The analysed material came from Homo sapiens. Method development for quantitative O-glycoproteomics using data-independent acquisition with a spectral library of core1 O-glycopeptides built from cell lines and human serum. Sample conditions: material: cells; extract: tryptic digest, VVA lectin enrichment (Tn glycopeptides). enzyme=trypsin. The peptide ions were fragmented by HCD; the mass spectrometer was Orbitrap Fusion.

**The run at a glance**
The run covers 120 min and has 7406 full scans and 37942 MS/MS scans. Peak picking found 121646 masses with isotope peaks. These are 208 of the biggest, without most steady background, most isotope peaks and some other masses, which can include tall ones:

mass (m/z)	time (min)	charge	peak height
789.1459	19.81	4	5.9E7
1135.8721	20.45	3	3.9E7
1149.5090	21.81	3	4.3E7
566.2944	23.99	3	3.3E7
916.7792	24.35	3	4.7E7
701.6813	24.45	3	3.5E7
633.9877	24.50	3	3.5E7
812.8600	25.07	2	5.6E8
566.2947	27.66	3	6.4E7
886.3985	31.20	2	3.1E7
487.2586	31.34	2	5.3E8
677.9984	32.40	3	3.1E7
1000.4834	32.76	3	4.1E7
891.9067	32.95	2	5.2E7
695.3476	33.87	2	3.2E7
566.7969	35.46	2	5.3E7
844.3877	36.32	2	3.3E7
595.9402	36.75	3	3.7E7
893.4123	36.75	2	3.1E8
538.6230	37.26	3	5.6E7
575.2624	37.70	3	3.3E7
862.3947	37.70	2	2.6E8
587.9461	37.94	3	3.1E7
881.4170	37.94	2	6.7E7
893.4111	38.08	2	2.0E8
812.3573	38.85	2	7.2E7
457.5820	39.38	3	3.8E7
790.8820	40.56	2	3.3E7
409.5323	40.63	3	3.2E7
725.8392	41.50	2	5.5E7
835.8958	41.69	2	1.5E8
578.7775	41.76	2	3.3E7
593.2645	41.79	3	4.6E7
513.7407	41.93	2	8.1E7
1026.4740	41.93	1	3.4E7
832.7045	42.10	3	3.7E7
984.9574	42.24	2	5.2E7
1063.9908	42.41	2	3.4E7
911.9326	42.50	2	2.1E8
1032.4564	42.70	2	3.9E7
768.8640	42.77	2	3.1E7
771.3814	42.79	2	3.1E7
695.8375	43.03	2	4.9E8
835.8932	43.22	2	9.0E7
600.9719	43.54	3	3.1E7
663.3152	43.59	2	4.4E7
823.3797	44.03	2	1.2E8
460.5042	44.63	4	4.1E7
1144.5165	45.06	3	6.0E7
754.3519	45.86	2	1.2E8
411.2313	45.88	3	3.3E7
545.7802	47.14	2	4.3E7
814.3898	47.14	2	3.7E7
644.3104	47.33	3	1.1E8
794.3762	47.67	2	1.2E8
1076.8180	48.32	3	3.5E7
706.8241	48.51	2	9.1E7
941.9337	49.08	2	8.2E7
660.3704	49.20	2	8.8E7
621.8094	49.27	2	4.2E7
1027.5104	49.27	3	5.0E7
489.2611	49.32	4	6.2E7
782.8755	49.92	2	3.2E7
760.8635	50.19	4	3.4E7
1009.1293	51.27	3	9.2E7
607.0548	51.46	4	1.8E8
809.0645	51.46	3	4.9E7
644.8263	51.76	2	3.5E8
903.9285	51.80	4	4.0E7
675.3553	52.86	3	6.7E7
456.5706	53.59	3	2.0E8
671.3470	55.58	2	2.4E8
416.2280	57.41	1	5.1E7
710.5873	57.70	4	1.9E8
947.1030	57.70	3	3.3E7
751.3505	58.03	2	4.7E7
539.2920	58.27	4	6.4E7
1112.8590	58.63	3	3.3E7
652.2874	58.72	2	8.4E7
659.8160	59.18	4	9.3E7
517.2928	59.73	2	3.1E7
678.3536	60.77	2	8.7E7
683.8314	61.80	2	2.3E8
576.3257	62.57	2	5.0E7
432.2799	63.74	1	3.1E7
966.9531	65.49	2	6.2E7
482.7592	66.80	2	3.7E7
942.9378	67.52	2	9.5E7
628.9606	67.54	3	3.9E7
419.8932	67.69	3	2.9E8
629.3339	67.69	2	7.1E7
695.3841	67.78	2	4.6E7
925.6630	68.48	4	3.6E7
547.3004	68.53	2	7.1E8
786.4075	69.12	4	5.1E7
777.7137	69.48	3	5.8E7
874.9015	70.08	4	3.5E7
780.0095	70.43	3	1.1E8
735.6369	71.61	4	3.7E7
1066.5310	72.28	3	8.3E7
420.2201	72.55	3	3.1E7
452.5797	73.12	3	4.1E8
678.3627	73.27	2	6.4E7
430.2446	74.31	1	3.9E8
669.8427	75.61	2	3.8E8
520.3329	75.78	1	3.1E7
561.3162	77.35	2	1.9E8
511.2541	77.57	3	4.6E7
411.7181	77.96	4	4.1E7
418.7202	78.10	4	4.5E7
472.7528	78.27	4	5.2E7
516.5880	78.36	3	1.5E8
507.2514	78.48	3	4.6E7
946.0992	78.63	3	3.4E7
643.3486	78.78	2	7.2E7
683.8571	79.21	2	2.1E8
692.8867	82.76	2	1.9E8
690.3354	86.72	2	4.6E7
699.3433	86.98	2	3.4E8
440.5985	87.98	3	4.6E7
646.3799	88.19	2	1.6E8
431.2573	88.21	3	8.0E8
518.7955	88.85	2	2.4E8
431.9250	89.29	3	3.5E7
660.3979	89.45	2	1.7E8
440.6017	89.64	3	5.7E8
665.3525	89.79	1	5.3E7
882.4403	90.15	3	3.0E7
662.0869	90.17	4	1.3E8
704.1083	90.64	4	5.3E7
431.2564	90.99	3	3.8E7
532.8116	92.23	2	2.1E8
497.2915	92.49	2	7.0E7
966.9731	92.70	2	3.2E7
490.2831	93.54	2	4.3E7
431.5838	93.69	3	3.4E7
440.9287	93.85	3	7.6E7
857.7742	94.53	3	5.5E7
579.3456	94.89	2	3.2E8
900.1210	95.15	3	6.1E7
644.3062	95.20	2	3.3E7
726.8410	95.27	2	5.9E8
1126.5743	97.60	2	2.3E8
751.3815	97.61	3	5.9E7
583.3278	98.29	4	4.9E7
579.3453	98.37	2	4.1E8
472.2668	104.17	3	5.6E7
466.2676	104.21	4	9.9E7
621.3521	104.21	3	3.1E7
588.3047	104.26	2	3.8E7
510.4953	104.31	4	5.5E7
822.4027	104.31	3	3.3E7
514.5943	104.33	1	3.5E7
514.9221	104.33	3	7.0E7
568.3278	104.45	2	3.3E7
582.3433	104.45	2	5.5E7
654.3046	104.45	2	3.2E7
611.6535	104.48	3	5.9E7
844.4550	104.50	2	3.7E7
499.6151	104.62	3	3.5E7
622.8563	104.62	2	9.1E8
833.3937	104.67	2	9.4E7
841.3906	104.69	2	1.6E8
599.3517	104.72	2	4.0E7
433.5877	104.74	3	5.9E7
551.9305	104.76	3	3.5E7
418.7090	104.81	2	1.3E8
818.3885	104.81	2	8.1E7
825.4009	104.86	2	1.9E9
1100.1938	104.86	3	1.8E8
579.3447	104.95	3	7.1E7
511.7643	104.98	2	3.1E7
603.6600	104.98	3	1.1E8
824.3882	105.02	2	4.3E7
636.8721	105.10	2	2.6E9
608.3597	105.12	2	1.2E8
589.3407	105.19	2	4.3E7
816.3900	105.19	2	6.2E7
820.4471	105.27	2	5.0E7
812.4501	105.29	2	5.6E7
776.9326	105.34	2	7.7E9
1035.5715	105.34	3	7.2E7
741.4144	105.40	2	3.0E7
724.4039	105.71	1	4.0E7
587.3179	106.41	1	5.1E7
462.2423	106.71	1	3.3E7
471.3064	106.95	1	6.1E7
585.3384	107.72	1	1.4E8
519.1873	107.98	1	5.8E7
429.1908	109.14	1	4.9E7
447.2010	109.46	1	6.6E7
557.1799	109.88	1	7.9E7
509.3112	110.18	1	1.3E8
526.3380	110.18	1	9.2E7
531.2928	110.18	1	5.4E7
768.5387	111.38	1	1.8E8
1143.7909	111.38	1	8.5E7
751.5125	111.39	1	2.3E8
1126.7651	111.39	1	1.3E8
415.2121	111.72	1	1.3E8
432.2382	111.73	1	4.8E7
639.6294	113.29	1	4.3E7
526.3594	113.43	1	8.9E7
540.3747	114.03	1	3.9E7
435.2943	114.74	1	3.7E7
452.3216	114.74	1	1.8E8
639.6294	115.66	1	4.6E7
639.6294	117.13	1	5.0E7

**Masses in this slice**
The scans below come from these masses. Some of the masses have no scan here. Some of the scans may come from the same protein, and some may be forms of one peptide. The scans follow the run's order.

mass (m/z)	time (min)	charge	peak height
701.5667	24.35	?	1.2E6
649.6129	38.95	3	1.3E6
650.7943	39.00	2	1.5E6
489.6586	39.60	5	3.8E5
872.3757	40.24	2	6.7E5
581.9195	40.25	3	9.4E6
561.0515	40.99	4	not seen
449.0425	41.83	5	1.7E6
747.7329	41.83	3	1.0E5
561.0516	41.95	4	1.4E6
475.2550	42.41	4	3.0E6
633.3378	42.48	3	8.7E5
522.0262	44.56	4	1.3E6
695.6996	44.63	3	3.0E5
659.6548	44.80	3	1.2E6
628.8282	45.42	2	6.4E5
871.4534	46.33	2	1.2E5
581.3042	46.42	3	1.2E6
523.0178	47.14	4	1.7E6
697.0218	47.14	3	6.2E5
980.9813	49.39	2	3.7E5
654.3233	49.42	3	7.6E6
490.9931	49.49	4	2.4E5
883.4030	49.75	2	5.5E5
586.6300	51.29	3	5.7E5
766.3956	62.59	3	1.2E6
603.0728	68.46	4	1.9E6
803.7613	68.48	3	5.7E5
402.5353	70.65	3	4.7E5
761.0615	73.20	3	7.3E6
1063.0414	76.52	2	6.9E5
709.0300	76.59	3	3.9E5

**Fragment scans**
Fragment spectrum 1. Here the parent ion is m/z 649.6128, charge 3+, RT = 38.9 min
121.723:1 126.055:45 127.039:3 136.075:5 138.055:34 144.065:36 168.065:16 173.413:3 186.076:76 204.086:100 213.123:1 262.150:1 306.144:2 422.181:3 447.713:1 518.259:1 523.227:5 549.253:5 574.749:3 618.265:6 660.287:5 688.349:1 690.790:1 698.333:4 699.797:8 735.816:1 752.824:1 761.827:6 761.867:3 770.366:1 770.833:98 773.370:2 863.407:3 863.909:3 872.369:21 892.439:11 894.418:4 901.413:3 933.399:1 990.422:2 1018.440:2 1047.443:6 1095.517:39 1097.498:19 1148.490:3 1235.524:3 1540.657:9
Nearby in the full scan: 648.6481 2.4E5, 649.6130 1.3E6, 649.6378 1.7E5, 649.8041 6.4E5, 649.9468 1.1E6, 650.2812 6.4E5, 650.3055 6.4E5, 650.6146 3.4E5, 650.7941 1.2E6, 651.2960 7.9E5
Rank 1: AAYSTGGC[Carbamidomethyl]LHTC[Carbamidomethyl]SR with O-linked sugar of composition HexNAc2 (+406.159 Da) (unlocalised) - strong
From: Low-density lipoprotein receptor-related protein 11 (LRP11, Q86VZ4)
Peak labels: 136.08 Imm-Y, 138.06 oxonium HexNAc fragment, 144.07 oxonium HexNAc fragment, 168.07 oxonium HexNAc-2H2O, 186.08 oxonium HexNAc-H2O, 204.09 oxonium HexNAc, 262.15 y2+, 306.14 b3+, 422.18 y3+, 523.23 y4+, 574.75 y10++, 618.27 y11++, 660.29 y5+, 690.79 y12-H2O++, 699.80 y12++, 770.83 Y0++, 773.37 y6+, 872.37 Y1++, 933.40 y7+, 990.42 y8+, 1018.44 b10+, 1047.44 y9+, 1148.49 y10+, 1235.52 y11+, 1540.66 Y0+

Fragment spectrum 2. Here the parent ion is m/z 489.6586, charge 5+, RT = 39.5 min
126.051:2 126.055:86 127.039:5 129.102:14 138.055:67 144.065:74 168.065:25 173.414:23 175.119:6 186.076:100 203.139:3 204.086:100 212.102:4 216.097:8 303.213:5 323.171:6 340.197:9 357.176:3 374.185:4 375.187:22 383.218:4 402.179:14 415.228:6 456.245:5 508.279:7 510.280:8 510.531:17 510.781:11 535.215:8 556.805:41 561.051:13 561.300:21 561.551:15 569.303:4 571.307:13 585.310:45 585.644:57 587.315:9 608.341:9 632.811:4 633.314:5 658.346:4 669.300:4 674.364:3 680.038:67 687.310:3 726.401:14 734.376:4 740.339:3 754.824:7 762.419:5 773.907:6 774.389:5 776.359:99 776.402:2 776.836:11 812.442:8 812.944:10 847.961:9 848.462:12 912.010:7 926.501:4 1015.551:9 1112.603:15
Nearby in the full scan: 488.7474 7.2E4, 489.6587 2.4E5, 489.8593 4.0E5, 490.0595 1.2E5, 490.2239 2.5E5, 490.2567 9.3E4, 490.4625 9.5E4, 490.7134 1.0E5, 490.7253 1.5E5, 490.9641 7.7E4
Rank 1: SQKATAPNKPPALSNTEKR and O-linked sugar of composition HexNAc2 (+406.159 Da), position not fixed by the fragments - strong
From: Low-density lipoprotein receptor-related protein 11 (LRP11, Q86VZ4)
Peak labels: 138.06 oxonium HexNAc fragment, 144.07 oxonium HexNAc fragment, 168.07 oxonium HexNAc-2H2O, 175.12 y1+, 186.08 oxonium HexNAc-H2O, 204.09 oxonium HexNAc, 212.10 internal PN, 216.10 b2+, 303.21 y2+, 340.20 internal PNK, 415.23 b4+, 508.28 y9++, 510.28 Y0++++, 510.53 Y0++++ 13C, 510.78 Y0++++ 13C2, 556.81 y10++, 561.05 Y1++++, 561.30 Y1++++ 13C, 561.55 Y1++++ 13C2, 569.30 b6-H2O+, 587.32 b6+, 608.34 y17+++, 680.04 Y0+++, 726.40 y13++, 734.38 y6+, 812.44 y15++, 812.94 y15++ 13C, 847.96 y16++, 848.46 y16++ 13C, 912.01 y17++, 926.50 b9+, 1015.55 y9+, 1112.60 y10+

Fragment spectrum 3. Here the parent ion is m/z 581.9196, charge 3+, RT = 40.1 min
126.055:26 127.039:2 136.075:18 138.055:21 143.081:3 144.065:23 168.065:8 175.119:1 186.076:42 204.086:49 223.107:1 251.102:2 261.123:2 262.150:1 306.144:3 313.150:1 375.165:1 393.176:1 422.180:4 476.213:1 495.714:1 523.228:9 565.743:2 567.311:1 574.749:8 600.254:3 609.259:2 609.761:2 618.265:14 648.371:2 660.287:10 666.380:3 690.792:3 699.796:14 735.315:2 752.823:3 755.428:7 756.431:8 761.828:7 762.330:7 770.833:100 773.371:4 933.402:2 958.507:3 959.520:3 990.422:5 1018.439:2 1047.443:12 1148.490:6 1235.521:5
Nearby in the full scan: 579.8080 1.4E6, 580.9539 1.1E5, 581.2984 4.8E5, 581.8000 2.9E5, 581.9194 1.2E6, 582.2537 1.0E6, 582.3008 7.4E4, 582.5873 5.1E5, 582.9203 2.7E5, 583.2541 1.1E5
Rank 1: AAYSTGGC[Carbamidomethyl]LHTC[Carbamidomethyl]SR plus O-linked sugar of composition HexNAc1 (+203.079 Da), site not determined - strong
From: Low-density lipoprotein receptor-related protein 11 (LRP11, Q86VZ4)
Peak labels: 136.08 Imm-Y, 138.06 oxonium HexNAc fragment, 143.08 b2+, 144.07 oxonium HexNAc fragment, 168.07 oxonium HexNAc-2H2O, 175.12 y1+, 186.08 oxonium HexNAc-H2O, 204.09 oxonium HexNAc, 223.11 internal YS-CO, 251.10 internal YS, 262.15 y2+, 306.14 b3+, 375.17 b4-H2O+, 393.18 b4+, 422.18 y3+, 476.21 b5-H2O+, 495.71 y8++, 523.23 y4+, 565.74 y10-H2O++, 574.75 y10++, 609.26 y11-H2O++, 609.76 y11-H2O++ 13C, 618.27 y11++, 660.29 y5+, 690.79 y12-H2O++, 699.80 y12++, 735.32 y13++, 770.83 Y0++, 773.37 y6+, 933.40 y7+, 990.42 y8+, 1018.44 b10+, 1047.44 y9+, 1148.49 y10+, 1235.52 y11+

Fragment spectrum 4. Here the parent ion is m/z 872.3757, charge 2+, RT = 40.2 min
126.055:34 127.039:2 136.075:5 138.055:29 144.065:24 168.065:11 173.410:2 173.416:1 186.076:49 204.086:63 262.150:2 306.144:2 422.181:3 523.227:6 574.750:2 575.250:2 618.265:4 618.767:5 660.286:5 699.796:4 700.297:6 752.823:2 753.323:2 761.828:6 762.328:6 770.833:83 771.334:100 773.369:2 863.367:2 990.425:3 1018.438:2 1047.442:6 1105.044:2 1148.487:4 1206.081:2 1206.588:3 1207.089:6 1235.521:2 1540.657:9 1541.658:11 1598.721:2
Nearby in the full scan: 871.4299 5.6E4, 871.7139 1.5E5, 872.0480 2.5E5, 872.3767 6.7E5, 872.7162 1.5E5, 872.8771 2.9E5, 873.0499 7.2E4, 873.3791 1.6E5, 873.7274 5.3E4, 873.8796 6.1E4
Rank 1: AAYSTGGC[Carbamidomethyl]LHTC[Carbamidomethyl]SR with O-linked sugar of composition HexNAc1 (+203.079 Da); the site is not settled - strong
From: Low-density lipoprotein receptor-related protein 11 (LRP11, Q86VZ4)
Peak labels: 136.08 Imm-Y, 138.06 oxonium HexNAc fragment, 144.07 oxonium HexNAc fragment, 168.07 oxonium HexNAc-2H2O, 186.08 oxonium HexNAc-H2O, 204.09 oxonium HexNAc, 262.15 y2+, 306.14 b3+, 422.18 y3+, 523.23 y4+, 574.75 y10++, 575.25 y10++ 13C, 618.27 y11++, 618.77 y11++ 13C, 660.29 y5+, 699.80 y12++, 700.30 y12++ 13C, 770.83 Y0++, 771.33 Y0++ 13C, 773.37 y6+, 863.37 b9-H2O+, 990.43 y8+, 1018.44 b10+, 1047.44 y9+, 1148.49 y10+, 1235.52 y11+, 1540.66 Y0+, 1541.66 Y0+ 13C

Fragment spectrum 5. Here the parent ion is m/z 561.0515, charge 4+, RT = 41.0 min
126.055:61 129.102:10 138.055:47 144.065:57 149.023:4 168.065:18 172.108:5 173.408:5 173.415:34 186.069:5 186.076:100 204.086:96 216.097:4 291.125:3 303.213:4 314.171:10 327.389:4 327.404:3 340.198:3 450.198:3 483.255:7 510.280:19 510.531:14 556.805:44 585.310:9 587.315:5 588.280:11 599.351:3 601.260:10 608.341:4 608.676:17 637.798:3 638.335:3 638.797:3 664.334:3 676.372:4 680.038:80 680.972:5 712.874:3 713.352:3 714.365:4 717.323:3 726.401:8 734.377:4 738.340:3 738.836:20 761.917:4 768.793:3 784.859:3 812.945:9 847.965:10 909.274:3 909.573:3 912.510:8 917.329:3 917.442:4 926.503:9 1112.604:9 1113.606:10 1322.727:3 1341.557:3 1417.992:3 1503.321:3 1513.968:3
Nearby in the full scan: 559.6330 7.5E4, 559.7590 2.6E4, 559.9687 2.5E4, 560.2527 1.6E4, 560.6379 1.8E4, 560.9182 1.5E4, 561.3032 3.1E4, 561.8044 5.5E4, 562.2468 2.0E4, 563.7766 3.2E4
Rank 1: no reliable match

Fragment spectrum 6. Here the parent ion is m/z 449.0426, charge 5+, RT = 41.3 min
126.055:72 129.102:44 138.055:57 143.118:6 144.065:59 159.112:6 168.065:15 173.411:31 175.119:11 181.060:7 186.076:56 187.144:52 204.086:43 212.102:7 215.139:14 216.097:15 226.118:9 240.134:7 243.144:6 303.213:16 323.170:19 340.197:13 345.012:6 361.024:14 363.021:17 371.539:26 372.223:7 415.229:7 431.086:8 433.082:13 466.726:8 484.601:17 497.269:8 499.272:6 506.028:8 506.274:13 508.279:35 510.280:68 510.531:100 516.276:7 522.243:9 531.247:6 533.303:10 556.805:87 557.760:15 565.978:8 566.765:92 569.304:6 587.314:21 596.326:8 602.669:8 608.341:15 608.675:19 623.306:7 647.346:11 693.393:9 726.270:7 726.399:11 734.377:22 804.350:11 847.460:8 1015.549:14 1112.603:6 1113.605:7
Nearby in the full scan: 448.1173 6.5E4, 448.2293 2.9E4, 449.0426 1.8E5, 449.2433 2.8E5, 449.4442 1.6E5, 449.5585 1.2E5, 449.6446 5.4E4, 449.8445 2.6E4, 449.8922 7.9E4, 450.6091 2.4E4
Rank 1: SQKATAPNKPPALSNTEKR plus O-linked sugar of composition HexNAc1 (+203.079 Da), site not determined - strong
From: Low-density lipoprotein receptor-related protein 11 (LRP11, Q86VZ4)
Peak labels: 138.06 oxonium HexNAc fragment, 144.07 oxonium HexNAc fragment, 168.07 oxonium HexNAc-2H2O, 175.12 y1+, 186.08 oxonium HexNAc-H2O, 204.09 oxonium HexNAc, 212.10 internal PN, 216.10 b2+, 243.14 internal NK, 303.21 y2+, 340.20 internal PNK, 371.54 y10+++, 372.22 internal KATA, 415.23 b4+, 484.60 y13+++, 499.27 y9-H2O++, 508.28 y9++, 510.28 Y0++++, 510.53 Y0++++ 13C, 516.28 b5+, 533.30 y4+, 556.81 y10++, 569.30 b6-H2O+, 587.31 b6+, 596.33 b12++, 608.34 y17+++, 608.68 y17+++ 13C, 647.35 y5+, 726.40 y13++, 734.38 y6+, 847.46 y7+, 1015.55 y9+, 1112.60 y10+, 1113.61 y10+ 13C

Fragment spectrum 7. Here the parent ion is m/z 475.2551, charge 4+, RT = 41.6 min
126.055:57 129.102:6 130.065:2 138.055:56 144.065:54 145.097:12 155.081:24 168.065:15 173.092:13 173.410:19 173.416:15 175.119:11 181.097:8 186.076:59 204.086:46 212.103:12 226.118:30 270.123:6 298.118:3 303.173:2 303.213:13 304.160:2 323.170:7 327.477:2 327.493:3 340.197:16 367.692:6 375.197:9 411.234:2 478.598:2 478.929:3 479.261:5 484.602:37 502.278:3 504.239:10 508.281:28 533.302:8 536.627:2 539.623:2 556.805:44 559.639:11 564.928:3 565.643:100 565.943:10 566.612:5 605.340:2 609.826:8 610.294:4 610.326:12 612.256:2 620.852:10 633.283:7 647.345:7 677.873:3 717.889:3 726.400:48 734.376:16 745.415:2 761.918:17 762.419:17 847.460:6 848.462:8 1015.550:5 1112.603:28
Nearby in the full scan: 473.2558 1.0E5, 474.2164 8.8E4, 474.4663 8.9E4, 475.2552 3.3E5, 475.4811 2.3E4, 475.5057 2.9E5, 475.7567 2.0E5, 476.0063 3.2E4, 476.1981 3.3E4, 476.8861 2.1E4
Rank 1: ATAPNKPPALSNTEKR + O-linked sugar of composition HexNAc1 (+203.079 Da) (site open) - strong
From: Low-density lipoprotein receptor-related protein 11 (LRP11, Q86VZ4)
Peak labels: 138.06 oxonium HexNAc fragment, 144.07 oxonium HexNAc fragment, 145.10 a2+, 155.08 b2-H2O+, 168.07 oxonium HexNAc-2H2O, 173.09 b2+, 175.12 y1+, 186.08 oxonium HexNAc-H2O, 204.09 oxonium HexNAc, 212.10 internal PN, 226.12 b3-H2O+, 303.21 y2+, 323.17 b4-H2O+, 340.20 internal PNK, 367.69 y6++, 411.23 internal APNK, 484.60 y13+++, 508.28 y9++, 533.30 y4+, 556.81 y10++, 565.64 Y0+++, 605.34 internal PNKPPA, 620.85 y11++, 647.35 y5+, 677.87 y12++, 717.89 y13-NH3++, 726.40 y13++, 734.38 y6+, 761.92 y14++, 762.42 y14++ 13C, 847.46 y7+, 848.46 b9+, 1015.55 y9+, 1112.60 y10+

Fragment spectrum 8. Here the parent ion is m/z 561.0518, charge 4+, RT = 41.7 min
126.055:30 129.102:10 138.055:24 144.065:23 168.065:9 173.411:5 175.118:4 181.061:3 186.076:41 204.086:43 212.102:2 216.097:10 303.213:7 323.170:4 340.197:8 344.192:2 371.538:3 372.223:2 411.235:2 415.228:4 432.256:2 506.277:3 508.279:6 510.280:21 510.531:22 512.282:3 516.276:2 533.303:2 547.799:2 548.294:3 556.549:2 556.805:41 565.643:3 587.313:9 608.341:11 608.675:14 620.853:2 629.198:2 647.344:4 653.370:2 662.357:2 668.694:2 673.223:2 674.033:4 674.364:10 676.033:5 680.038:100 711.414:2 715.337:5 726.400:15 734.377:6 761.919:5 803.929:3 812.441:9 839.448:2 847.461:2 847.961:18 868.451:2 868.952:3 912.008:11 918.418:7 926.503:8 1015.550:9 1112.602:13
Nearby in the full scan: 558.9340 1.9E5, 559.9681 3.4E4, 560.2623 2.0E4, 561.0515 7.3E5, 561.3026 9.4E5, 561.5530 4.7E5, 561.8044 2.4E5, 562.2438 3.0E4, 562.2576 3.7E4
Rank 1: SQKATAPNKPPALSNTEKR with O-linked sugar of composition HexNAc1 (+203.079 Da); the site is not settled - strong
From: Low-density lipoprotein receptor-related protein 11 (LRP11, Q86VZ4)
Peak labels: 138.06 oxonium HexNAc fragment, 144.07 oxonium HexNAc fragment, 168.07 oxonium HexNAc-2H2O, 175.12 y1+, 186.08 oxonium HexNAc-H2O, 204.09 oxonium HexNAc, 212.10 internal PN, 216.10 b2+, 303.21 y2+, 340.20 internal PNK, 344.19 b3+, 371.54 y10+++, 372.22 internal KATA, 411.24 internal APNK, 415.23 b4+, 432.26 y3+, 508.28 y9++, 510.28 Y0++++, 510.53 Y0++++ 13C, 512.28 b10++, 516.28 b5+, 533.30 y4+, 547.80 y10-H2O++, 548.29 y10-NH3++, 556.81 y10++, 565.64 y16+++, 587.31 b6+, 608.34 y17+++, 608.68 y17+++ 13C, 620.85 y11++, 647.34 y5+, 680.04 Y0+++, 726.40 y13++, 734.38 y6+, 761.92 y14++, 803.93 b16++, 812.44 y15++, 839.45 y16-NH3++, 847.46 y7+, 847.96 y16++, 868.45 b17++, 868.95 b17++ 13C, 912.01 y17++, 926.50 b9+, 1015.55 y9+, 1112.60 y10+

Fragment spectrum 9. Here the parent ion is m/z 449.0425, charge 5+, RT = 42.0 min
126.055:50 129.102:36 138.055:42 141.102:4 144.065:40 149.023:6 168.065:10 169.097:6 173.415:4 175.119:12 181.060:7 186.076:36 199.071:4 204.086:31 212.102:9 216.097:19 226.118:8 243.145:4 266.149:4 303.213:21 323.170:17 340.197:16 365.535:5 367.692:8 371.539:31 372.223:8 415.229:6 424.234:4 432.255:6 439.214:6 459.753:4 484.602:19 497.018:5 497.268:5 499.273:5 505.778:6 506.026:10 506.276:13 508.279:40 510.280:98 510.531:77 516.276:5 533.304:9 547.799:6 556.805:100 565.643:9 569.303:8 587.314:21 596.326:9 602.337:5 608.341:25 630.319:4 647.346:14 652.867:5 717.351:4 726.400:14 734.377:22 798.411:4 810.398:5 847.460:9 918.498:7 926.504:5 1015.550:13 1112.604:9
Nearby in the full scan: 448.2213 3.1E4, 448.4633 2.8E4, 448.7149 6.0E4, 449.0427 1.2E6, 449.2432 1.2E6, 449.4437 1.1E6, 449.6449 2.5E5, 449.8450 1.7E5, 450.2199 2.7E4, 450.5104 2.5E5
Rank 1: SQKATAPNKPPALSNTEKR plus O-linked sugar of composition HexNAc1 (+203.079 Da), site not determined - strong
From: Low-density lipoprotein receptor-related protein 11 (LRP11, Q86VZ4)
Peak labels: 138.06 oxonium HexNAc fragment, 141.10 internal AP-CO, 144.07 oxonium HexNAc fragment, 168.07 oxonium HexNAc-2H2O, 169.10 internal AP, 175.12 y1+, 186.08 oxonium HexNAc-H2O, 199.07 b2-NH3+, 204.09 oxonium HexNAc, 212.10 internal PN, 216.10 b2+, 243.15 internal NK, 266.15 internal PPA, 303.21 y2+, 340.20 internal PNK, 367.69 y6++, 371.54 y10+++, 372.22 internal KATA, 415.23 b4+, 424.23 y7++, 432.26 y3+, 459.75 y8++, 484.60 y13+++, 499.27 y9-H2O++, 508.28 y9++, 510.28 Y0++++, 510.53 Y0++++ 13C, 516.28 b5+, 533.30 y4+, 547.80 y10-H2O++, 556.81 y10++, 565.64 y16+++, 569.30 b6-H2O+, 587.31 b6+, 596.33 b12++, 608.34 y17+++, 630.32 y5-NH3+, 647.35 y5+, 652.87 b13++, 717.35 y6-NH3+, 726.40 y13++, 734.38 y6+, 798.41 b8+, 847.46 y7+, 918.50 y8+, 926.50 b9+, 1015.55 y9+, 1112.60 y10+

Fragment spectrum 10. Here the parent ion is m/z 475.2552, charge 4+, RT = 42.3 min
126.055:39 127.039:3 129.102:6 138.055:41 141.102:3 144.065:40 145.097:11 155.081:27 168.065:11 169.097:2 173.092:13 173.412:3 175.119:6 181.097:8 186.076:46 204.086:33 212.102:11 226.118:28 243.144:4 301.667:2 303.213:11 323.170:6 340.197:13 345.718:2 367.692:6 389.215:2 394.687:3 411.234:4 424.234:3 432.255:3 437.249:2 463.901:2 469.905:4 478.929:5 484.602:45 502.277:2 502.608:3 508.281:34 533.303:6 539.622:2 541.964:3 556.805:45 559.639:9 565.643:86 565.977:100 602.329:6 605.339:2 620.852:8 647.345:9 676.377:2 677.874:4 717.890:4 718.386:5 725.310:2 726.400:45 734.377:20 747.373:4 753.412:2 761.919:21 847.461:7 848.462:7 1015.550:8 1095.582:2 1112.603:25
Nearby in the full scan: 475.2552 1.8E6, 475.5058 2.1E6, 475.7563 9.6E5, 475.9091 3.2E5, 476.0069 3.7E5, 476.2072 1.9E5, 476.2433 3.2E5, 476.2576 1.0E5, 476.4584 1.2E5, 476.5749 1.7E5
Rank 1: ATAPNKPPALSNTEKR with O-linked sugar of composition HexNAc1 (+203.079 Da) (unlocalised) - strong
From: Low-density lipoprotein receptor-related protein 11 (LRP11, Q86VZ4)
Peak labels: 138.06 oxonium HexNAc fragment, 141.10 internal AP-CO, 144.07 oxonium HexNAc fragment, 145.10 a2+, 155.08 b2-H2O+, 168.07 oxonium HexNAc-2H2O, 169.10 internal AP, 173.09 b2+, 175.12 y1+, 186.08 oxonium HexNAc-H2O, 204.09 oxonium HexNAc, 212.10 internal PN, 226.12 b3-H2O+, 243.14 internal NK, 303.21 y2+, 323.17 b4-H2O+, 340.20 internal PNK, 367.69 y6++, 389.22 b8++, 411.23 internal APNK, 424.23 y7++, 432.26 y3+, 437.25 internal PNKP, 484.60 y13+++, 508.28 y9++, 533.30 y4+, 541.96 y15+++, 556.81 y10++, 565.64 Y0+++, 565.98 Y0+++ 13C, 605.34 internal PNKPPA, 620.85 y11++, 647.35 y5+, 677.87 y12++, 717.89 y13-NH3++, 718.39 y13-NH3++ 13C, 726.40 y13++, 734.38 y6+, 753.41 y14-NH3++, 761.92 y14++, 847.46 y7+, 848.46 b9+, 1015.55 y9+, 1095.58 y10-NH3+, 1112.60 y10+

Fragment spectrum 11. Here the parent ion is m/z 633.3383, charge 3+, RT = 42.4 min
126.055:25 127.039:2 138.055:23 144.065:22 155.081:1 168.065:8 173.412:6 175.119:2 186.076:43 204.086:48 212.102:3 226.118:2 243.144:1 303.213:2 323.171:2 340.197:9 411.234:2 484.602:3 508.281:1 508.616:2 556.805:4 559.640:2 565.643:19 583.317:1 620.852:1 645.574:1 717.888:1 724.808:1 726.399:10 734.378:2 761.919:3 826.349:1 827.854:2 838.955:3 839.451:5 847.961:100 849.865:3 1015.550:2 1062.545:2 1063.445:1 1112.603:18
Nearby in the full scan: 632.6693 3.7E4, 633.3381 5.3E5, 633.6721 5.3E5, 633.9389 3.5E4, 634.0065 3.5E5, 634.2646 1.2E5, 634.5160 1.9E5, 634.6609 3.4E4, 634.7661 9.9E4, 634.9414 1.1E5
Rank 1: ATAPNKPPALSNTEKR, carrying O-linked sugar of composition HexNAc1 (+203.079 Da) at an undetermined site - strong
From: Low-density lipoprotein receptor-related protein 11 (LRP11, Q86VZ4)
Peak labels: 138.06 oxonium HexNAc fragment, 144.07 oxonium HexNAc fragment, 155.08 b2-H2O+, 168.07 oxonium HexNAc-2H2O, 175.12 y1+, 186.08 oxonium HexNAc-H2O, 204.09 oxonium HexNAc, 212.10 internal PN, 226.12 b3-H2O+, 243.14 internal NK, 303.21 y2+, 323.17 b4-H2O+, 340.20 internal PNK, 411.23 internal APNK, 484.60 y13+++, 508.28 y9++, 556.81 y10++, 565.64 Y0+++, 583.32 b6+, 620.85 y11++, 717.89 y13-NH3++, 726.40 y13++, 734.38 y6+, 761.92 y14++, 847.96 Y0++, 1015.55 y9+, 1112.60 y10+

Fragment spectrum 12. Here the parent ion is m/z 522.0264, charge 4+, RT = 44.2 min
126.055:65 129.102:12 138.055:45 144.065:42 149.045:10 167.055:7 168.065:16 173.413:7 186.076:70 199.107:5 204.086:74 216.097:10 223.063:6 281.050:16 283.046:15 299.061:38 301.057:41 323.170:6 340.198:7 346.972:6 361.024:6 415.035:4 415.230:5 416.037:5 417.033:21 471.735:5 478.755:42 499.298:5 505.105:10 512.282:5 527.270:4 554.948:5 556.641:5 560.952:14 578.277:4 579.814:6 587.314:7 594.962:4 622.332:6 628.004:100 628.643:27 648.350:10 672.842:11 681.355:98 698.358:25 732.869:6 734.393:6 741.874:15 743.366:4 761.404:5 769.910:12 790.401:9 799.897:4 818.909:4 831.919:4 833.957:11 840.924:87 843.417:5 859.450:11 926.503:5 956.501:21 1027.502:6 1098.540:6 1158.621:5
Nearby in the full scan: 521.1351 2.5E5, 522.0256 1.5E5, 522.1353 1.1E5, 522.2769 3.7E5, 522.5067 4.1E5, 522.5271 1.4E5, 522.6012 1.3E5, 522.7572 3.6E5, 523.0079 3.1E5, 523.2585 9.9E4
Rank 1: SQKATAPNKPPALSNTEK plus O-linked sugar of composition HexNAc1 (+203.079 Da), site not determined - strong
From: Low-density lipoprotein receptor-related protein 11 (LRP11, Q86VZ4)
Peak labels: 129.10 y1-H2O+, 138.06 oxonium HexNAc fragment, 144.07 oxonium HexNAc fragment, 168.07 oxonium HexNAc-2H2O, 186.08 oxonium HexNAc-H2O, 204.09 oxonium HexNAc, 216.10 b2+, 340.20 internal PNK, 415.23 b4+, 478.76 y9++, 512.28 b10++, 578.28 y5+, 587.31 b6+, 628.00 Y0+++, 648.35 y12++, 734.39 y14++, 761.40 y15-NH3++, 769.91 y15++, 833.96 y16++, 859.45 y8+, 926.50 b9+, 956.50 y9+

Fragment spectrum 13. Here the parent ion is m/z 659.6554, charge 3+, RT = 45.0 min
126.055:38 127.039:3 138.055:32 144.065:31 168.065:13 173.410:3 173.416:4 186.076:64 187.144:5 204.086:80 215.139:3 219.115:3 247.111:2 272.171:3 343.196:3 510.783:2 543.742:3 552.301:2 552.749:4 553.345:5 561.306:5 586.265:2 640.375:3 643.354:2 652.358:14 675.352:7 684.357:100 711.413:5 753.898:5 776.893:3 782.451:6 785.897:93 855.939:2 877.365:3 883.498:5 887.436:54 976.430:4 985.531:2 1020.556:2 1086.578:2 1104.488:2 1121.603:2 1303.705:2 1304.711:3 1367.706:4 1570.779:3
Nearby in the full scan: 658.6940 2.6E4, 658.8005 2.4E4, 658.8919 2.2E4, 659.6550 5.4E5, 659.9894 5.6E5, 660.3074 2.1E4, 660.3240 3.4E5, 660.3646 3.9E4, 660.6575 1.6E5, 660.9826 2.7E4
Rank 1: M[Oxidation]VTHTAASPALPR, carrying O-linked sugar of composition HexNAc3 (+609.238 Da) at an undetermined site - strong
From: Low-density lipoprotein receptor-related protein 11 (LRP11, Q86VZ4)
Peak labels: 138.06 oxonium HexNAc fragment, 144.07 oxonium HexNAc fragment, 168.07 oxonium HexNAc-2H2O, 186.08 oxonium HexNAc-H2O, 204.09 oxonium HexNAc, 219.12 a2+, 247.11 b2+, 272.17 y2+, 510.78 y10++, 552.30 y11-H2O++, 553.35 y5+, 561.31 y11++, 586.27 b5+, 640.38 y6+, 684.36 Y0++, 711.41 y7+, 782.45 y8+, 785.90 Y1++, 883.50 y9+, 1020.56 y10+, 1121.60 y11+, 1367.71 Y0+, 1570.78 Y1+

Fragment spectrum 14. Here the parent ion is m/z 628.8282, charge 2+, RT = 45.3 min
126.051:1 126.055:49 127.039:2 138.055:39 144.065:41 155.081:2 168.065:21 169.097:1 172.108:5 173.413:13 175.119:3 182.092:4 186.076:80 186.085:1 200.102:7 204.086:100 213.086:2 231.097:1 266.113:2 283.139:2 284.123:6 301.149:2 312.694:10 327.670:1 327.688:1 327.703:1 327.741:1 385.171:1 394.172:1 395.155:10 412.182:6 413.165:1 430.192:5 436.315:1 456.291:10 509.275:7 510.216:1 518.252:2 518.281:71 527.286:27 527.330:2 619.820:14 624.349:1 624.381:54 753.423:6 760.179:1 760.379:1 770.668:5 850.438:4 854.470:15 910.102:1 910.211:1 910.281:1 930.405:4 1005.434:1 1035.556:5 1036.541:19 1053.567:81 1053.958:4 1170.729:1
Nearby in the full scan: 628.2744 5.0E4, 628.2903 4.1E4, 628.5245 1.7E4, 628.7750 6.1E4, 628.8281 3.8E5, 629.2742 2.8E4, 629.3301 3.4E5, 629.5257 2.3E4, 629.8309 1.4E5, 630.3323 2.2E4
Rank 1: QAT[Glycan:O-HexNAc1]EPAPALR - strong
From: Protein O-linked-mannose beta-1,4-N-acetylglucosaminyltransferase 2 (POMGNT2, Q8NAT1)
Peak labels: 138.06 oxonium HexNAc fragment, 144.07 oxonium HexNAc fragment, 168.07 oxonium HexNAc-2H2O, 169.10 internal PA, 172.11 a2+, 175.12 y1+, 182.09 b2-H2O+, 186.08 oxonium HexNAc-H2O, 200.10 b2+, 204.09 oxonium HexNAc, 213.09 internal TE-H2O, 231.10 internal TE, 283.14 b3-H2O+, 284.12 b3-NH3+, 301.15 b3+, 312.69 y6++, 412.18 b4-H2O+, 413.17 b4-NH3+, 430.19 b4+, 456.29 y4+, 510.22 b5-NH3+, 527.29 Y0++, 527.33 y5+, 624.38 y6+, 753.42 y7+, 854.47 y8+, 1053.57 Y0+

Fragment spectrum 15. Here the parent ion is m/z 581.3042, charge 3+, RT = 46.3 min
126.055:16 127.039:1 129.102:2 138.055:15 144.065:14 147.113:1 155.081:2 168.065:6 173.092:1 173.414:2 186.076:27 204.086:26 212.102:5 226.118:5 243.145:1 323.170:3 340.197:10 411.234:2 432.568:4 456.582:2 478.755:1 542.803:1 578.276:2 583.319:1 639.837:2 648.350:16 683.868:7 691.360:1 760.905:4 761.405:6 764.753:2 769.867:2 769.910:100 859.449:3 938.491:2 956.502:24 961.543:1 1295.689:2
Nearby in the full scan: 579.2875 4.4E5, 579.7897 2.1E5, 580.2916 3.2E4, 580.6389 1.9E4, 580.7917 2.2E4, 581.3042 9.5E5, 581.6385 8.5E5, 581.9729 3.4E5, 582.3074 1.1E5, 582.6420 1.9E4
Rank 1: ATAPNKPPALSNTEK plus O-linked sugar of composition HexNAc1 (+203.079 Da), site not determined - strong
From: Low-density lipoprotein receptor-related protein 11 (LRP11, Q86VZ4)
Peak labels: 129.10 y1-H2O+, 138.06 oxonium HexNAc fragment, 144.07 oxonium HexNAc fragment, 147.11 y1+, 155.08 b2-H2O+, 168.07 oxonium HexNAc-2H2O, 173.09 b2+, 186.08 oxonium HexNAc-H2O, 204.09 oxonium HexNAc, 212.10 internal PN, 226.12 b3-H2O+, 243.15 internal NK, 323.17 b4-H2O+, 340.20 internal PNK, 411.23 internal APNK, 432.57 y12+++, 478.76 y9++, 542.80 y10++, 578.28 y5+, 583.32 b6+, 639.84 y12-NH3++, 648.35 y12++, 683.87 y13++, 691.36 y6+, 769.91 Y0++, 859.45 y8+, 938.49 y9-H2O+, 956.50 y9+, 961.54 b10+, 1295.69 y12+

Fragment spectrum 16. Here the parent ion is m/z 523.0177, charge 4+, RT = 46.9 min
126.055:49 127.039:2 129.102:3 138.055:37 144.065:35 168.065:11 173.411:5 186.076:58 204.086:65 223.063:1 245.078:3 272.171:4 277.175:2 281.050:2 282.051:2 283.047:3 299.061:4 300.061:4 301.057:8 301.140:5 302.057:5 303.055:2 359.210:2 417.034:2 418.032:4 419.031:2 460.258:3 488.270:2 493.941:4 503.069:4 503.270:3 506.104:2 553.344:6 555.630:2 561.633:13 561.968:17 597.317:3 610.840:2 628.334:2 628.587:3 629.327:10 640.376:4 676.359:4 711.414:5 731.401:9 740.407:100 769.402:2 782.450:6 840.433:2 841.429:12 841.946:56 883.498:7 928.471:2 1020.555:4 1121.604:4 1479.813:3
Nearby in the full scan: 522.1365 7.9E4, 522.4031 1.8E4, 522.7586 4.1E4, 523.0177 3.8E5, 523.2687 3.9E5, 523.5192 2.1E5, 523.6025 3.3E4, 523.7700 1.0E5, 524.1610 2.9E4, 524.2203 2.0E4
Rank 1: KMVTHTAASPALPR with O-linked sugar of composition HexNAc3 (+609.238 Da); the site is not settled - strong
From: Low-density lipoprotein receptor-related protein 11 (LRP11, Q86VZ4)
Peak labels: 138.06 oxonium HexNAc fragment, 144.07 oxonium HexNAc fragment, 168.07 oxonium HexNAc-2H2O, 186.08 oxonium HexNAc-H2O, 204.09 oxonium HexNAc, 272.17 y2+, 277.18 y5++, 359.21 b3+, 460.26 b4+, 493.94 Y0+++, 553.34 y5+, 561.63 Y1+++, 561.97 Y1+++ 13C, 597.32 b5+, 610.84 y12++, 640.38 y6+, 676.36 y13++, 711.41 y7+, 740.41 Y0++, 769.40 b7+, 782.45 y8+, 840.43 b8+, 841.95 Y1++, 883.50 y9+, 1020.56 y10+, 1121.60 y11+, 1479.81 Y0+

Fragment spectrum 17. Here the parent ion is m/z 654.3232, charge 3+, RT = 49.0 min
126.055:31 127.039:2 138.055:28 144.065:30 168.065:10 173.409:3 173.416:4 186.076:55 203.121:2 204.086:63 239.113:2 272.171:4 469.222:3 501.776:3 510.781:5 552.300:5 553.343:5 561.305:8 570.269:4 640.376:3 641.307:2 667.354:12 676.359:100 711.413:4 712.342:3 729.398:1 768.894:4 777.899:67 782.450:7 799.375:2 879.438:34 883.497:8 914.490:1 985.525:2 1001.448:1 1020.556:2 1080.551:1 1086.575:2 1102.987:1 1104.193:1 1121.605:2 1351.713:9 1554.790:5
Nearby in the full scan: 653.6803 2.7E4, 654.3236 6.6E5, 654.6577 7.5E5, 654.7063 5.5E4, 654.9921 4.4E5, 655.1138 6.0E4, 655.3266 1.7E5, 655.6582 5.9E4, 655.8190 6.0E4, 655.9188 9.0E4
Rank 1: MVTHTAASPALPR and O-linked sugar of composition HexNAc3 (+609.238 Da), position not fixed by the fragments - strong
From: Low-density lipoprotein receptor-related protein 11 (LRP11, Q86VZ4)
Peak labels: 138.06 oxonium HexNAc fragment, 144.07 oxonium HexNAc fragment, 168.07 oxonium HexNAc-2H2O, 186.08 oxonium HexNAc-H2O, 203.12 a2+, 204.09 oxonium HexNAc, 239.11 internal TH, 272.17 y2+, 469.22 b4+, 501.78 y10-H2O++, 510.78 y10++, 552.30 y11-H2O++, 553.34 y5+, 561.31 y11++, 570.27 b5+, 640.38 y6+, 641.31 b6+, 676.36 Y0++, 711.41 y7+, 712.34 b7+, 777.90 Y1++, 782.45 y8+, 799.38 b8+, 883.50 y9+, 1020.56 y10+, 1080.55 b11+, 1121.61 y11+, 1351.71 Y0+, 1554.79 Y1+

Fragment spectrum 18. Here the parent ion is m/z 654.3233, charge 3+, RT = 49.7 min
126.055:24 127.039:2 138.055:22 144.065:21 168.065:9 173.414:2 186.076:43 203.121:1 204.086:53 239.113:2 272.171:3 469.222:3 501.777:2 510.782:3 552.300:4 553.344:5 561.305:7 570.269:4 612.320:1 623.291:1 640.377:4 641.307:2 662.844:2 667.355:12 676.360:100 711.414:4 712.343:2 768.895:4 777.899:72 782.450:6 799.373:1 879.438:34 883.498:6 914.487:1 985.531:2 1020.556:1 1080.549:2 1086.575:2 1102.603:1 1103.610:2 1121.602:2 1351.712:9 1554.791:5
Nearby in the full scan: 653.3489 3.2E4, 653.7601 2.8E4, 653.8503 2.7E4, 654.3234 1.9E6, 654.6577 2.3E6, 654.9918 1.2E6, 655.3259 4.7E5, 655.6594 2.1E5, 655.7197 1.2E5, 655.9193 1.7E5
Rank 1: MVTHTAASPALPR + O-linked sugar of composition HexNAc3 (+609.238 Da) (site open) - strong
From: Low-density lipoprotein receptor-related protein 11 (LRP11, Q86VZ4)
Peak labels: 138.06 oxonium HexNAc fragment, 144.07 oxonium HexNAc fragment, 168.07 oxonium HexNAc-2H2O, 186.08 oxonium HexNAc-H2O, 203.12 a2+, 204.09 oxonium HexNAc, 239.11 internal TH, 272.17 y2+, 469.22 b4+, 501.78 y10-H2O++, 510.78 y10++, 552.30 y11-H2O++, 553.34 y5+, 561.31 y11++, 570.27 b5+, 623.29 b6-H2O+, 640.38 y6+, 641.31 b6+, 676.36 Y0++, 711.41 y7+, 712.34 b7+, 777.90 Y1++, 782.45 y8+, 799.37 b8+, 883.50 y9+, 1020.56 y10+, 1080.55 b11+, 1121.60 y11+, 1351.71 Y0+, 1554.79 Y1+

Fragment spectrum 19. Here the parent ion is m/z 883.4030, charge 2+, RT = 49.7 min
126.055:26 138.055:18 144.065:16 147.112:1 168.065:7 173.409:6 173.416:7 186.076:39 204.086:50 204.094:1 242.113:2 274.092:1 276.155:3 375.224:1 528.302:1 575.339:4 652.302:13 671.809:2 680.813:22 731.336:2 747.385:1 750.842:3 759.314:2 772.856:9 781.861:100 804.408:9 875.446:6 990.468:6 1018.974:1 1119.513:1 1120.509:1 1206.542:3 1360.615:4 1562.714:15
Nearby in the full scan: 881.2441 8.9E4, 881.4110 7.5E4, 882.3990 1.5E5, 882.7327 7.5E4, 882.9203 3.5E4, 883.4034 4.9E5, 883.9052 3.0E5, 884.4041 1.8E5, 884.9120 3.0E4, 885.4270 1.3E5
Rank 1: TTGPSEDAGGDSLVEK + O-linked sugar of composition HexNAc1 (+203.079 Da) (site open) - strong
From: Low-density lipoprotein receptor-related protein 11 (LRP11, Q86VZ4)
Peak labels: 138.06 oxonium HexNAc fragment, 144.07 oxonium HexNAc fragment, 147.11 y1+, 168.07 oxonium HexNAc-2H2O, 186.08 oxonium HexNAc-H2O, 204.09 oxonium HexNAc, 242.11 b3-H2O+, 276.16 y2+, 375.22 y3+, 575.34 y5+, 652.30 y13++, 671.81 y14-H2O++, 680.81 y14++, 731.34 y15++, 747.39 y7+, 759.31 b8+, 781.86 Y0++, 804.41 y8+, 875.45 y9+, 990.47 y10+, 1119.51 y11+, 1120.51 y11+ 13C, 1206.54 y12+, 1360.62 y14+, 1562.71 Y0+

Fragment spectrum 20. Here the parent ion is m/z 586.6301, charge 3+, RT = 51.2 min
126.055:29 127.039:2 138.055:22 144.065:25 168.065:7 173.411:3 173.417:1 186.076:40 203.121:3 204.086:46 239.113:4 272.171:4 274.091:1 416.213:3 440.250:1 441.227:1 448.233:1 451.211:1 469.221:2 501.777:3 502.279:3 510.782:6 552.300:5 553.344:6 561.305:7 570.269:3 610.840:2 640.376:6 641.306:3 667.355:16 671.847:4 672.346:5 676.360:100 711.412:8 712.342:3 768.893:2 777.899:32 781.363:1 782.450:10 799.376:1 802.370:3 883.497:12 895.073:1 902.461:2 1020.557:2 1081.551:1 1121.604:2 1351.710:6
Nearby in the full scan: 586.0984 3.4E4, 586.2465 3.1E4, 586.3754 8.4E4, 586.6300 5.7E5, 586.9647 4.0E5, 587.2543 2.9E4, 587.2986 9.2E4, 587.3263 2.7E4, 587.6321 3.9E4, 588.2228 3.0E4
Rank 1: MVTHTAASPALPR and O-linked sugar of composition HexNAc2 (+406.159 Da), position not fixed by the fragments - strong
From: Low-density lipoprotein receptor-related protein 11 (LRP11, Q86VZ4)
Peak labels: 138.06 oxonium HexNAc fragment, 144.07 oxonium HexNAc fragment, 168.07 oxonium HexNAc-2H2O, 186.08 oxonium HexNAc-H2O, 203.12 a2+, 204.09 oxonium HexNAc, 239.11 internal TH, 272.17 y2+, 441.23 a4+, 451.21 b4-H2O+, 469.22 b4+, 501.78 y10-H2O++, 502.28 y10-H2O++ 13C, 510.78 y10++, 552.30 y11-H2O++, 553.34 y5+, 561.31 y11++, 570.27 b5+, 610.84 y12++, 640.38 y6+, 641.31 b6+, 676.36 Y0++, 711.41 y7+, 712.34 b7+, 777.90 Y1++, 781.36 b8-H2O+, 782.45 y8+, 799.38 b8+, 883.50 y9+, 1020.56 y10+, 1121.60 y11+, 1351.71 Y0+

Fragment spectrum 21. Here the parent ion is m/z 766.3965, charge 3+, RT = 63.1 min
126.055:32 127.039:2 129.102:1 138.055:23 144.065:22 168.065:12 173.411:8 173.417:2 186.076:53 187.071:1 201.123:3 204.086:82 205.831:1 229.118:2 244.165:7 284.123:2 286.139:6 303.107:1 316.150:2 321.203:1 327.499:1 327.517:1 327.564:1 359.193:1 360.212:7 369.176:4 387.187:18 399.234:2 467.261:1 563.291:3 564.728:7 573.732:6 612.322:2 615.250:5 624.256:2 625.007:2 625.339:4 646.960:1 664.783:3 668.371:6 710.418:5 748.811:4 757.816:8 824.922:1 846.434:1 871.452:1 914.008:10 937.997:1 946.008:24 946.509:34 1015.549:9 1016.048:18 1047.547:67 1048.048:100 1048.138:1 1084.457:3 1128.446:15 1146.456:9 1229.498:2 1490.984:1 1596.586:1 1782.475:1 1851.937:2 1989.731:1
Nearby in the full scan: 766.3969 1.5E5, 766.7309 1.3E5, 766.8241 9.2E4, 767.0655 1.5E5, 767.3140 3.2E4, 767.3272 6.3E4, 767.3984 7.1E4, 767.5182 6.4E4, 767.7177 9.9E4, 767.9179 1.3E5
Rank 1: unidentified

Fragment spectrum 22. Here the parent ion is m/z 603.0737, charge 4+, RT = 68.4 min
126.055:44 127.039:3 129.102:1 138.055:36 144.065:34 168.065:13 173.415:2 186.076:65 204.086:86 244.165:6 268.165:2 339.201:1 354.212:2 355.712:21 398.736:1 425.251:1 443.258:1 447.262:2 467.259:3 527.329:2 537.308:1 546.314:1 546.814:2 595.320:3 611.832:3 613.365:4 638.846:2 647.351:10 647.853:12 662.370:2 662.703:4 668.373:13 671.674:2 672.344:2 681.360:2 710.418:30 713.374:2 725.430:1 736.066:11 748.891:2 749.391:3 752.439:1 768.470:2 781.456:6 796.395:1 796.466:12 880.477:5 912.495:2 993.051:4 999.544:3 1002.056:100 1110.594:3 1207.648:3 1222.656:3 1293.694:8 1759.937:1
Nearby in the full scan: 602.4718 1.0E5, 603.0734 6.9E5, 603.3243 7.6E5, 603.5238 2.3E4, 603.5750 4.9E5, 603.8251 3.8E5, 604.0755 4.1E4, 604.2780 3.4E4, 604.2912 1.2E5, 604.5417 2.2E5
Rank 1: KRLEPTAPPTMAPGLAQPK + O-linked sugar of composition HexNAc2 (+406.159 Da) (site open) - strong
From: UL16-binding protein 3 (ULBP3, Q9BZM4)
Peak labels: 129.10 y1-H2O+, 138.06 oxonium HexNAc fragment, 144.07 oxonium HexNAc fragment, 168.07 oxonium HexNAc-2H2O, 186.08 oxonium HexNAc-H2O, 204.09 oxonium HexNAc, 244.17 y2+, 268.17 internal PGL, 339.20 internal APGL, 354.21 b6-H2O++, 355.71 y7++, 398.74 b7++, 425.25 y4-H2O+, 443.26 y4+, 447.26 b8++, 467.26 internal PGLAQ, 527.33 b4+, 537.31 b10-H2O++, 546.31 b10++, 595.32 y12-H2O++, 611.83 b11++, 613.37 y6+, 647.35 b12++, 647.85 b12++ 13C, 668.37 Y0+++, 681.36 y14-H2O++, 710.42 y7+, 725.43 b6+, 736.07 Y1+++, 768.47 a7+, 781.46 y8+, 796.47 b7+, 880.48 b17++, 912.50 y9+, 1002.06 Y0++, 1110.59 y11+, 1207.65 y12+, 1222.66 b11+, 1293.69 b12+, 1759.94 b17+

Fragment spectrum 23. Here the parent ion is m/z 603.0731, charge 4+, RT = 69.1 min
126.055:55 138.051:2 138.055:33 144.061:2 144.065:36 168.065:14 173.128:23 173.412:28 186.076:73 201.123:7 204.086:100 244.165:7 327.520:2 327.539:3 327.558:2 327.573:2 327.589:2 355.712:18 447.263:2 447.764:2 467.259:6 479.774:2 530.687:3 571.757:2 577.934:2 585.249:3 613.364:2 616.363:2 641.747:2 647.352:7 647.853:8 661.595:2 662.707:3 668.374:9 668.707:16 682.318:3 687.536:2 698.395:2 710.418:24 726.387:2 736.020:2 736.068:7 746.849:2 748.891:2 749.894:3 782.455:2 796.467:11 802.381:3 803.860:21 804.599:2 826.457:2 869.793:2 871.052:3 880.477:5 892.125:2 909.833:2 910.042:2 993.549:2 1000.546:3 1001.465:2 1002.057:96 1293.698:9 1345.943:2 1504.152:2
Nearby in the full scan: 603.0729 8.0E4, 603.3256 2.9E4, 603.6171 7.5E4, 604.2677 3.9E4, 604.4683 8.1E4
Rank 1: unidentified

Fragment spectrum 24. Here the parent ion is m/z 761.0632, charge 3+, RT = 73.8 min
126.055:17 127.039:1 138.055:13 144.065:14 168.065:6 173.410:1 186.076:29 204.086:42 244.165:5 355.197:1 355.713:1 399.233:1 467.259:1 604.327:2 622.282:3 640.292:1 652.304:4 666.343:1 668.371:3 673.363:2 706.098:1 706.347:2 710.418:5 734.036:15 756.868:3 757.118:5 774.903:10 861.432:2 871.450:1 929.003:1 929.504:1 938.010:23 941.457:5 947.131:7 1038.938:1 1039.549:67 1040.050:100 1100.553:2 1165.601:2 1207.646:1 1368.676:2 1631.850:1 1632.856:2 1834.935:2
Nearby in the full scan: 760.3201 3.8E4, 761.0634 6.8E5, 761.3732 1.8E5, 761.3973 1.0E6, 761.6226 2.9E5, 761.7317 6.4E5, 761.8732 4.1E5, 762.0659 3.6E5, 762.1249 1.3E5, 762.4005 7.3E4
Rank 1: unassigned

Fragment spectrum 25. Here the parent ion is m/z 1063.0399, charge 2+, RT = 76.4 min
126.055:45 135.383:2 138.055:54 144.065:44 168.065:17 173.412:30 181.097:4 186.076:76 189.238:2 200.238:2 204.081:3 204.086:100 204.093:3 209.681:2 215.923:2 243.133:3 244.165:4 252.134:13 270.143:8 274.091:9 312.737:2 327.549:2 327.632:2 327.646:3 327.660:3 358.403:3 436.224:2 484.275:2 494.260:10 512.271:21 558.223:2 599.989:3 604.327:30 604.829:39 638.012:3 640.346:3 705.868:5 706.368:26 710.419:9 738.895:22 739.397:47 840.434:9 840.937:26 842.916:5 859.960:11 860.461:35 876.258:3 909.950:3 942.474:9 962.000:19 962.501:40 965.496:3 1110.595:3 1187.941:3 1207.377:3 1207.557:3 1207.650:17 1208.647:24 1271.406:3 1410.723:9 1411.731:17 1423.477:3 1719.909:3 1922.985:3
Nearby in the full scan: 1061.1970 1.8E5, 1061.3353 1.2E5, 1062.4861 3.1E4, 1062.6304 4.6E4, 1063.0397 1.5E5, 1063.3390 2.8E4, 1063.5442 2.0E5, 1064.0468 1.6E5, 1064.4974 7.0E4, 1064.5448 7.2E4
Rank 1: no peptide assigned

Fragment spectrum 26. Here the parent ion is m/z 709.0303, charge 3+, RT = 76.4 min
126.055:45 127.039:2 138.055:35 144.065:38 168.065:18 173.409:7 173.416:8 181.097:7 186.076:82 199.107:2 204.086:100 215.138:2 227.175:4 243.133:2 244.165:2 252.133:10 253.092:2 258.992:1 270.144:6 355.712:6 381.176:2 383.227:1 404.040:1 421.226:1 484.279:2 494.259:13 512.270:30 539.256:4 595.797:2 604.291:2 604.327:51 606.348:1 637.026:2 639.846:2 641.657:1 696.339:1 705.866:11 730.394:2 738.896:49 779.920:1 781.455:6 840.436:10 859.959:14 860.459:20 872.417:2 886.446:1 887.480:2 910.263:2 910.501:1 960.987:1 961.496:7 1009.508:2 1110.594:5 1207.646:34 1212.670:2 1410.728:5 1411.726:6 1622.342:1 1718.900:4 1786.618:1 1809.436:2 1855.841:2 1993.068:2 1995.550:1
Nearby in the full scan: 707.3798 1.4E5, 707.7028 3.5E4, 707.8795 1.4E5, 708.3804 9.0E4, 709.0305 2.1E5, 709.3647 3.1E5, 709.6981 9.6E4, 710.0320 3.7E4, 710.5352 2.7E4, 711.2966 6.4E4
Rank 1: LEPTAPPTMAPGLAQPK with O-linked sugar of composition HexNAc2 (+406.159 Da) (unlocalised) - strong
From: UL16-binding protein 3 (ULBP3, Q9BZM4)
Peak labels: 138.06 oxonium HexNAc fragment, 144.07 oxonium HexNAc fragment, 168.07 oxonium HexNAc-2H2O, 181.10 internal PT-H2O, 186.08 oxonium HexNAc-H2O, 199.11 internal PT, 204.09 oxonium HexNAc, 215.14 a2+, 243.13 b2+, 244.17 y2+, 252.13 internal PTA-H2O, 270.14 internal PTA, 355.71 y7++, 494.26 b5-H2O+, 512.27 b5+, 604.33 y12++, 639.85 y13++, 738.90 y15++, 781.46 y8+, 859.96 Y0++, 860.46 Y0++ 13C, 961.50 Y1++, 1009.51 b10+, 1110.59 y11+, 1207.65 y12+, 1718.90 Y0+

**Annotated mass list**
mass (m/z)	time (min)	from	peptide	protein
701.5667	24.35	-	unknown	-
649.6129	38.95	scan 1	AAYSTGGC[Carbamidomethyl]LHTC[Carbamidomethyl]SR, carrying O-linked sugar of composition HexNAc2 (+406.159 Da) at an undetermined site	LRP11
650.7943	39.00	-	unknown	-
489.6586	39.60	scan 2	SQKATAPNKPPALSNTEKR and O-linked sugar of composition HexNAc2 (+406.159 Da), position not fixed by the fragments	LRP11
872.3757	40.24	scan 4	AAYSTGGC[Carbamidomethyl]LHTC[Carbamidomethyl]SR, carrying O-linked sugar of composition HexNAc1 (+203.079 Da) at an undetermined site	LRP11
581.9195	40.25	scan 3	AAYSTGGC[Carbamidomethyl]LHTC[Carbamidomethyl]SR with O-linked sugar of composition HexNAc1 (+203.079 Da); the site is not settled	LRP11
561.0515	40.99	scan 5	unknown	-
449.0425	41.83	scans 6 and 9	SQKATAPNKPPALSNTEKR with O-linked sugar of composition HexNAc1 (+203.079 Da) (unlocalised)	LRP11
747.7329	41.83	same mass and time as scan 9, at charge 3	SQKATAPNKPPALSNTEKR plus O-linked sugar of composition HexNAc1 (+203.079 Da), site not determined	LRP11
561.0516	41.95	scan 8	SQKATAPNKPPALSNTEKR and O-linked sugar of composition HexNAc1 (+203.079 Da), position not fixed by the fragments	LRP11
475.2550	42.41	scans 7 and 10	ATAPNKPPALSNTEKR with O-linked sugar of composition HexNAc1 (+203.079 Da) (unlocalised)	LRP11
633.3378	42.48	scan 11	ATAPNKPPALSNTEKR and O-linked sugar of composition HexNAc1 (+203.079 Da), position not fixed by the fragments	LRP11
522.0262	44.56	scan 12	SQKATAPNKPPALSNTEK with O-linked sugar of composition HexNAc1 (+203.079 Da); the site is not settled	LRP11
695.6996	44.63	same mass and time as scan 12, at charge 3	SQKATAPNKPPALSNTEK with O-linked sugar of composition HexNAc1 (+203.079 Da); the site is not settled	LRP11
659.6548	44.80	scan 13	M[Oxidation]VTHTAASPALPR with O-linked sugar of composition HexNAc3 (+609.238 Da) (unlocalised)	LRP11
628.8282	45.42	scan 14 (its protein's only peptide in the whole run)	QAT[Glycan:O-HexNAc1]EPAPALR	POMGNT2 (rests on one peptide)
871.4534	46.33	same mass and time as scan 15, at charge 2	ATAPNKPPALSNTEK, carrying O-linked sugar of composition HexNAc1 (+203.079 Da) at an undetermined site	LRP11
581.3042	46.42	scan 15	ATAPNKPPALSNTEK + O-linked sugar of composition HexNAc1 (+203.079 Da) (site open)	LRP11
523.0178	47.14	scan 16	KMVTHTAASPALPR plus O-linked sugar of composition HexNAc3 (+609.238 Da), site not determined	LRP11
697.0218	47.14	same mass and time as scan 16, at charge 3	KMVTHTAASPALPR, carrying O-linked sugar of composition HexNAc3 (+609.238 Da) at an undetermined site	LRP11
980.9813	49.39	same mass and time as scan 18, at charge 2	MVTHTAASPALPR, carrying O-linked sugar of composition HexNAc3 (+609.238 Da) at an undetermined site	LRP11
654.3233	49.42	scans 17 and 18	MVTHTAASPALPR, carrying O-linked sugar of composition HexNAc3 (+609.238 Da) at an undetermined site	LRP11
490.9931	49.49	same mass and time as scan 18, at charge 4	MVTHTAASPALPR plus O-linked sugar of composition HexNAc3 (+609.238 Da), site not determined	LRP11
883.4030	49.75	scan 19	TTGPSEDAGGDSLVEK with O-linked sugar of composition HexNAc1 (+203.079 Da) (unlocalised)	LRP11
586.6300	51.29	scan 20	MVTHTAASPALPR with O-linked sugar of composition HexNAc2 (+406.159 Da); the site is not settled	LRP11
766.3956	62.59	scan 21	unknown	-
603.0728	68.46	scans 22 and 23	KRLEPTAPPTMAPGLAQPK with O-linked sugar of composition HexNAc2 (+406.159 Da); the site is not settled	ULBP3
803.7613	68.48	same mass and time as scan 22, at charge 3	KRLEPTAPPTMAPGLAQPK and O-linked sugar of composition HexNAc2 (+406.159 Da), position not fixed by the fragments	ULBP3
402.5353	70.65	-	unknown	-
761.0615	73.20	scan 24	unknown	-
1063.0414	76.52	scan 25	unknown	-
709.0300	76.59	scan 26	LEPTAPPTMAPGLAQPK plus O-linked sugar of composition HexNAc2 (+406.159 Da), site not determined	ULBP3

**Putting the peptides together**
- Scans 1, 2, 3, 4, 6, 7, 8, 9, 10, 11, 12, 13, 15, 16, 17, 18, 19 and 20: 8 peptides of Low-density lipoprotein receptor-related protein 11 (LRP11, Q86VZ4). These scans cover residues 299-312 and 352-400 of its 500 residues.
- Scans 22 and 26: 2 peptides of UL16-binding protein 3 (ULBP3, Q9BZM4). These scans cover residues 204-222 of its 244 residues.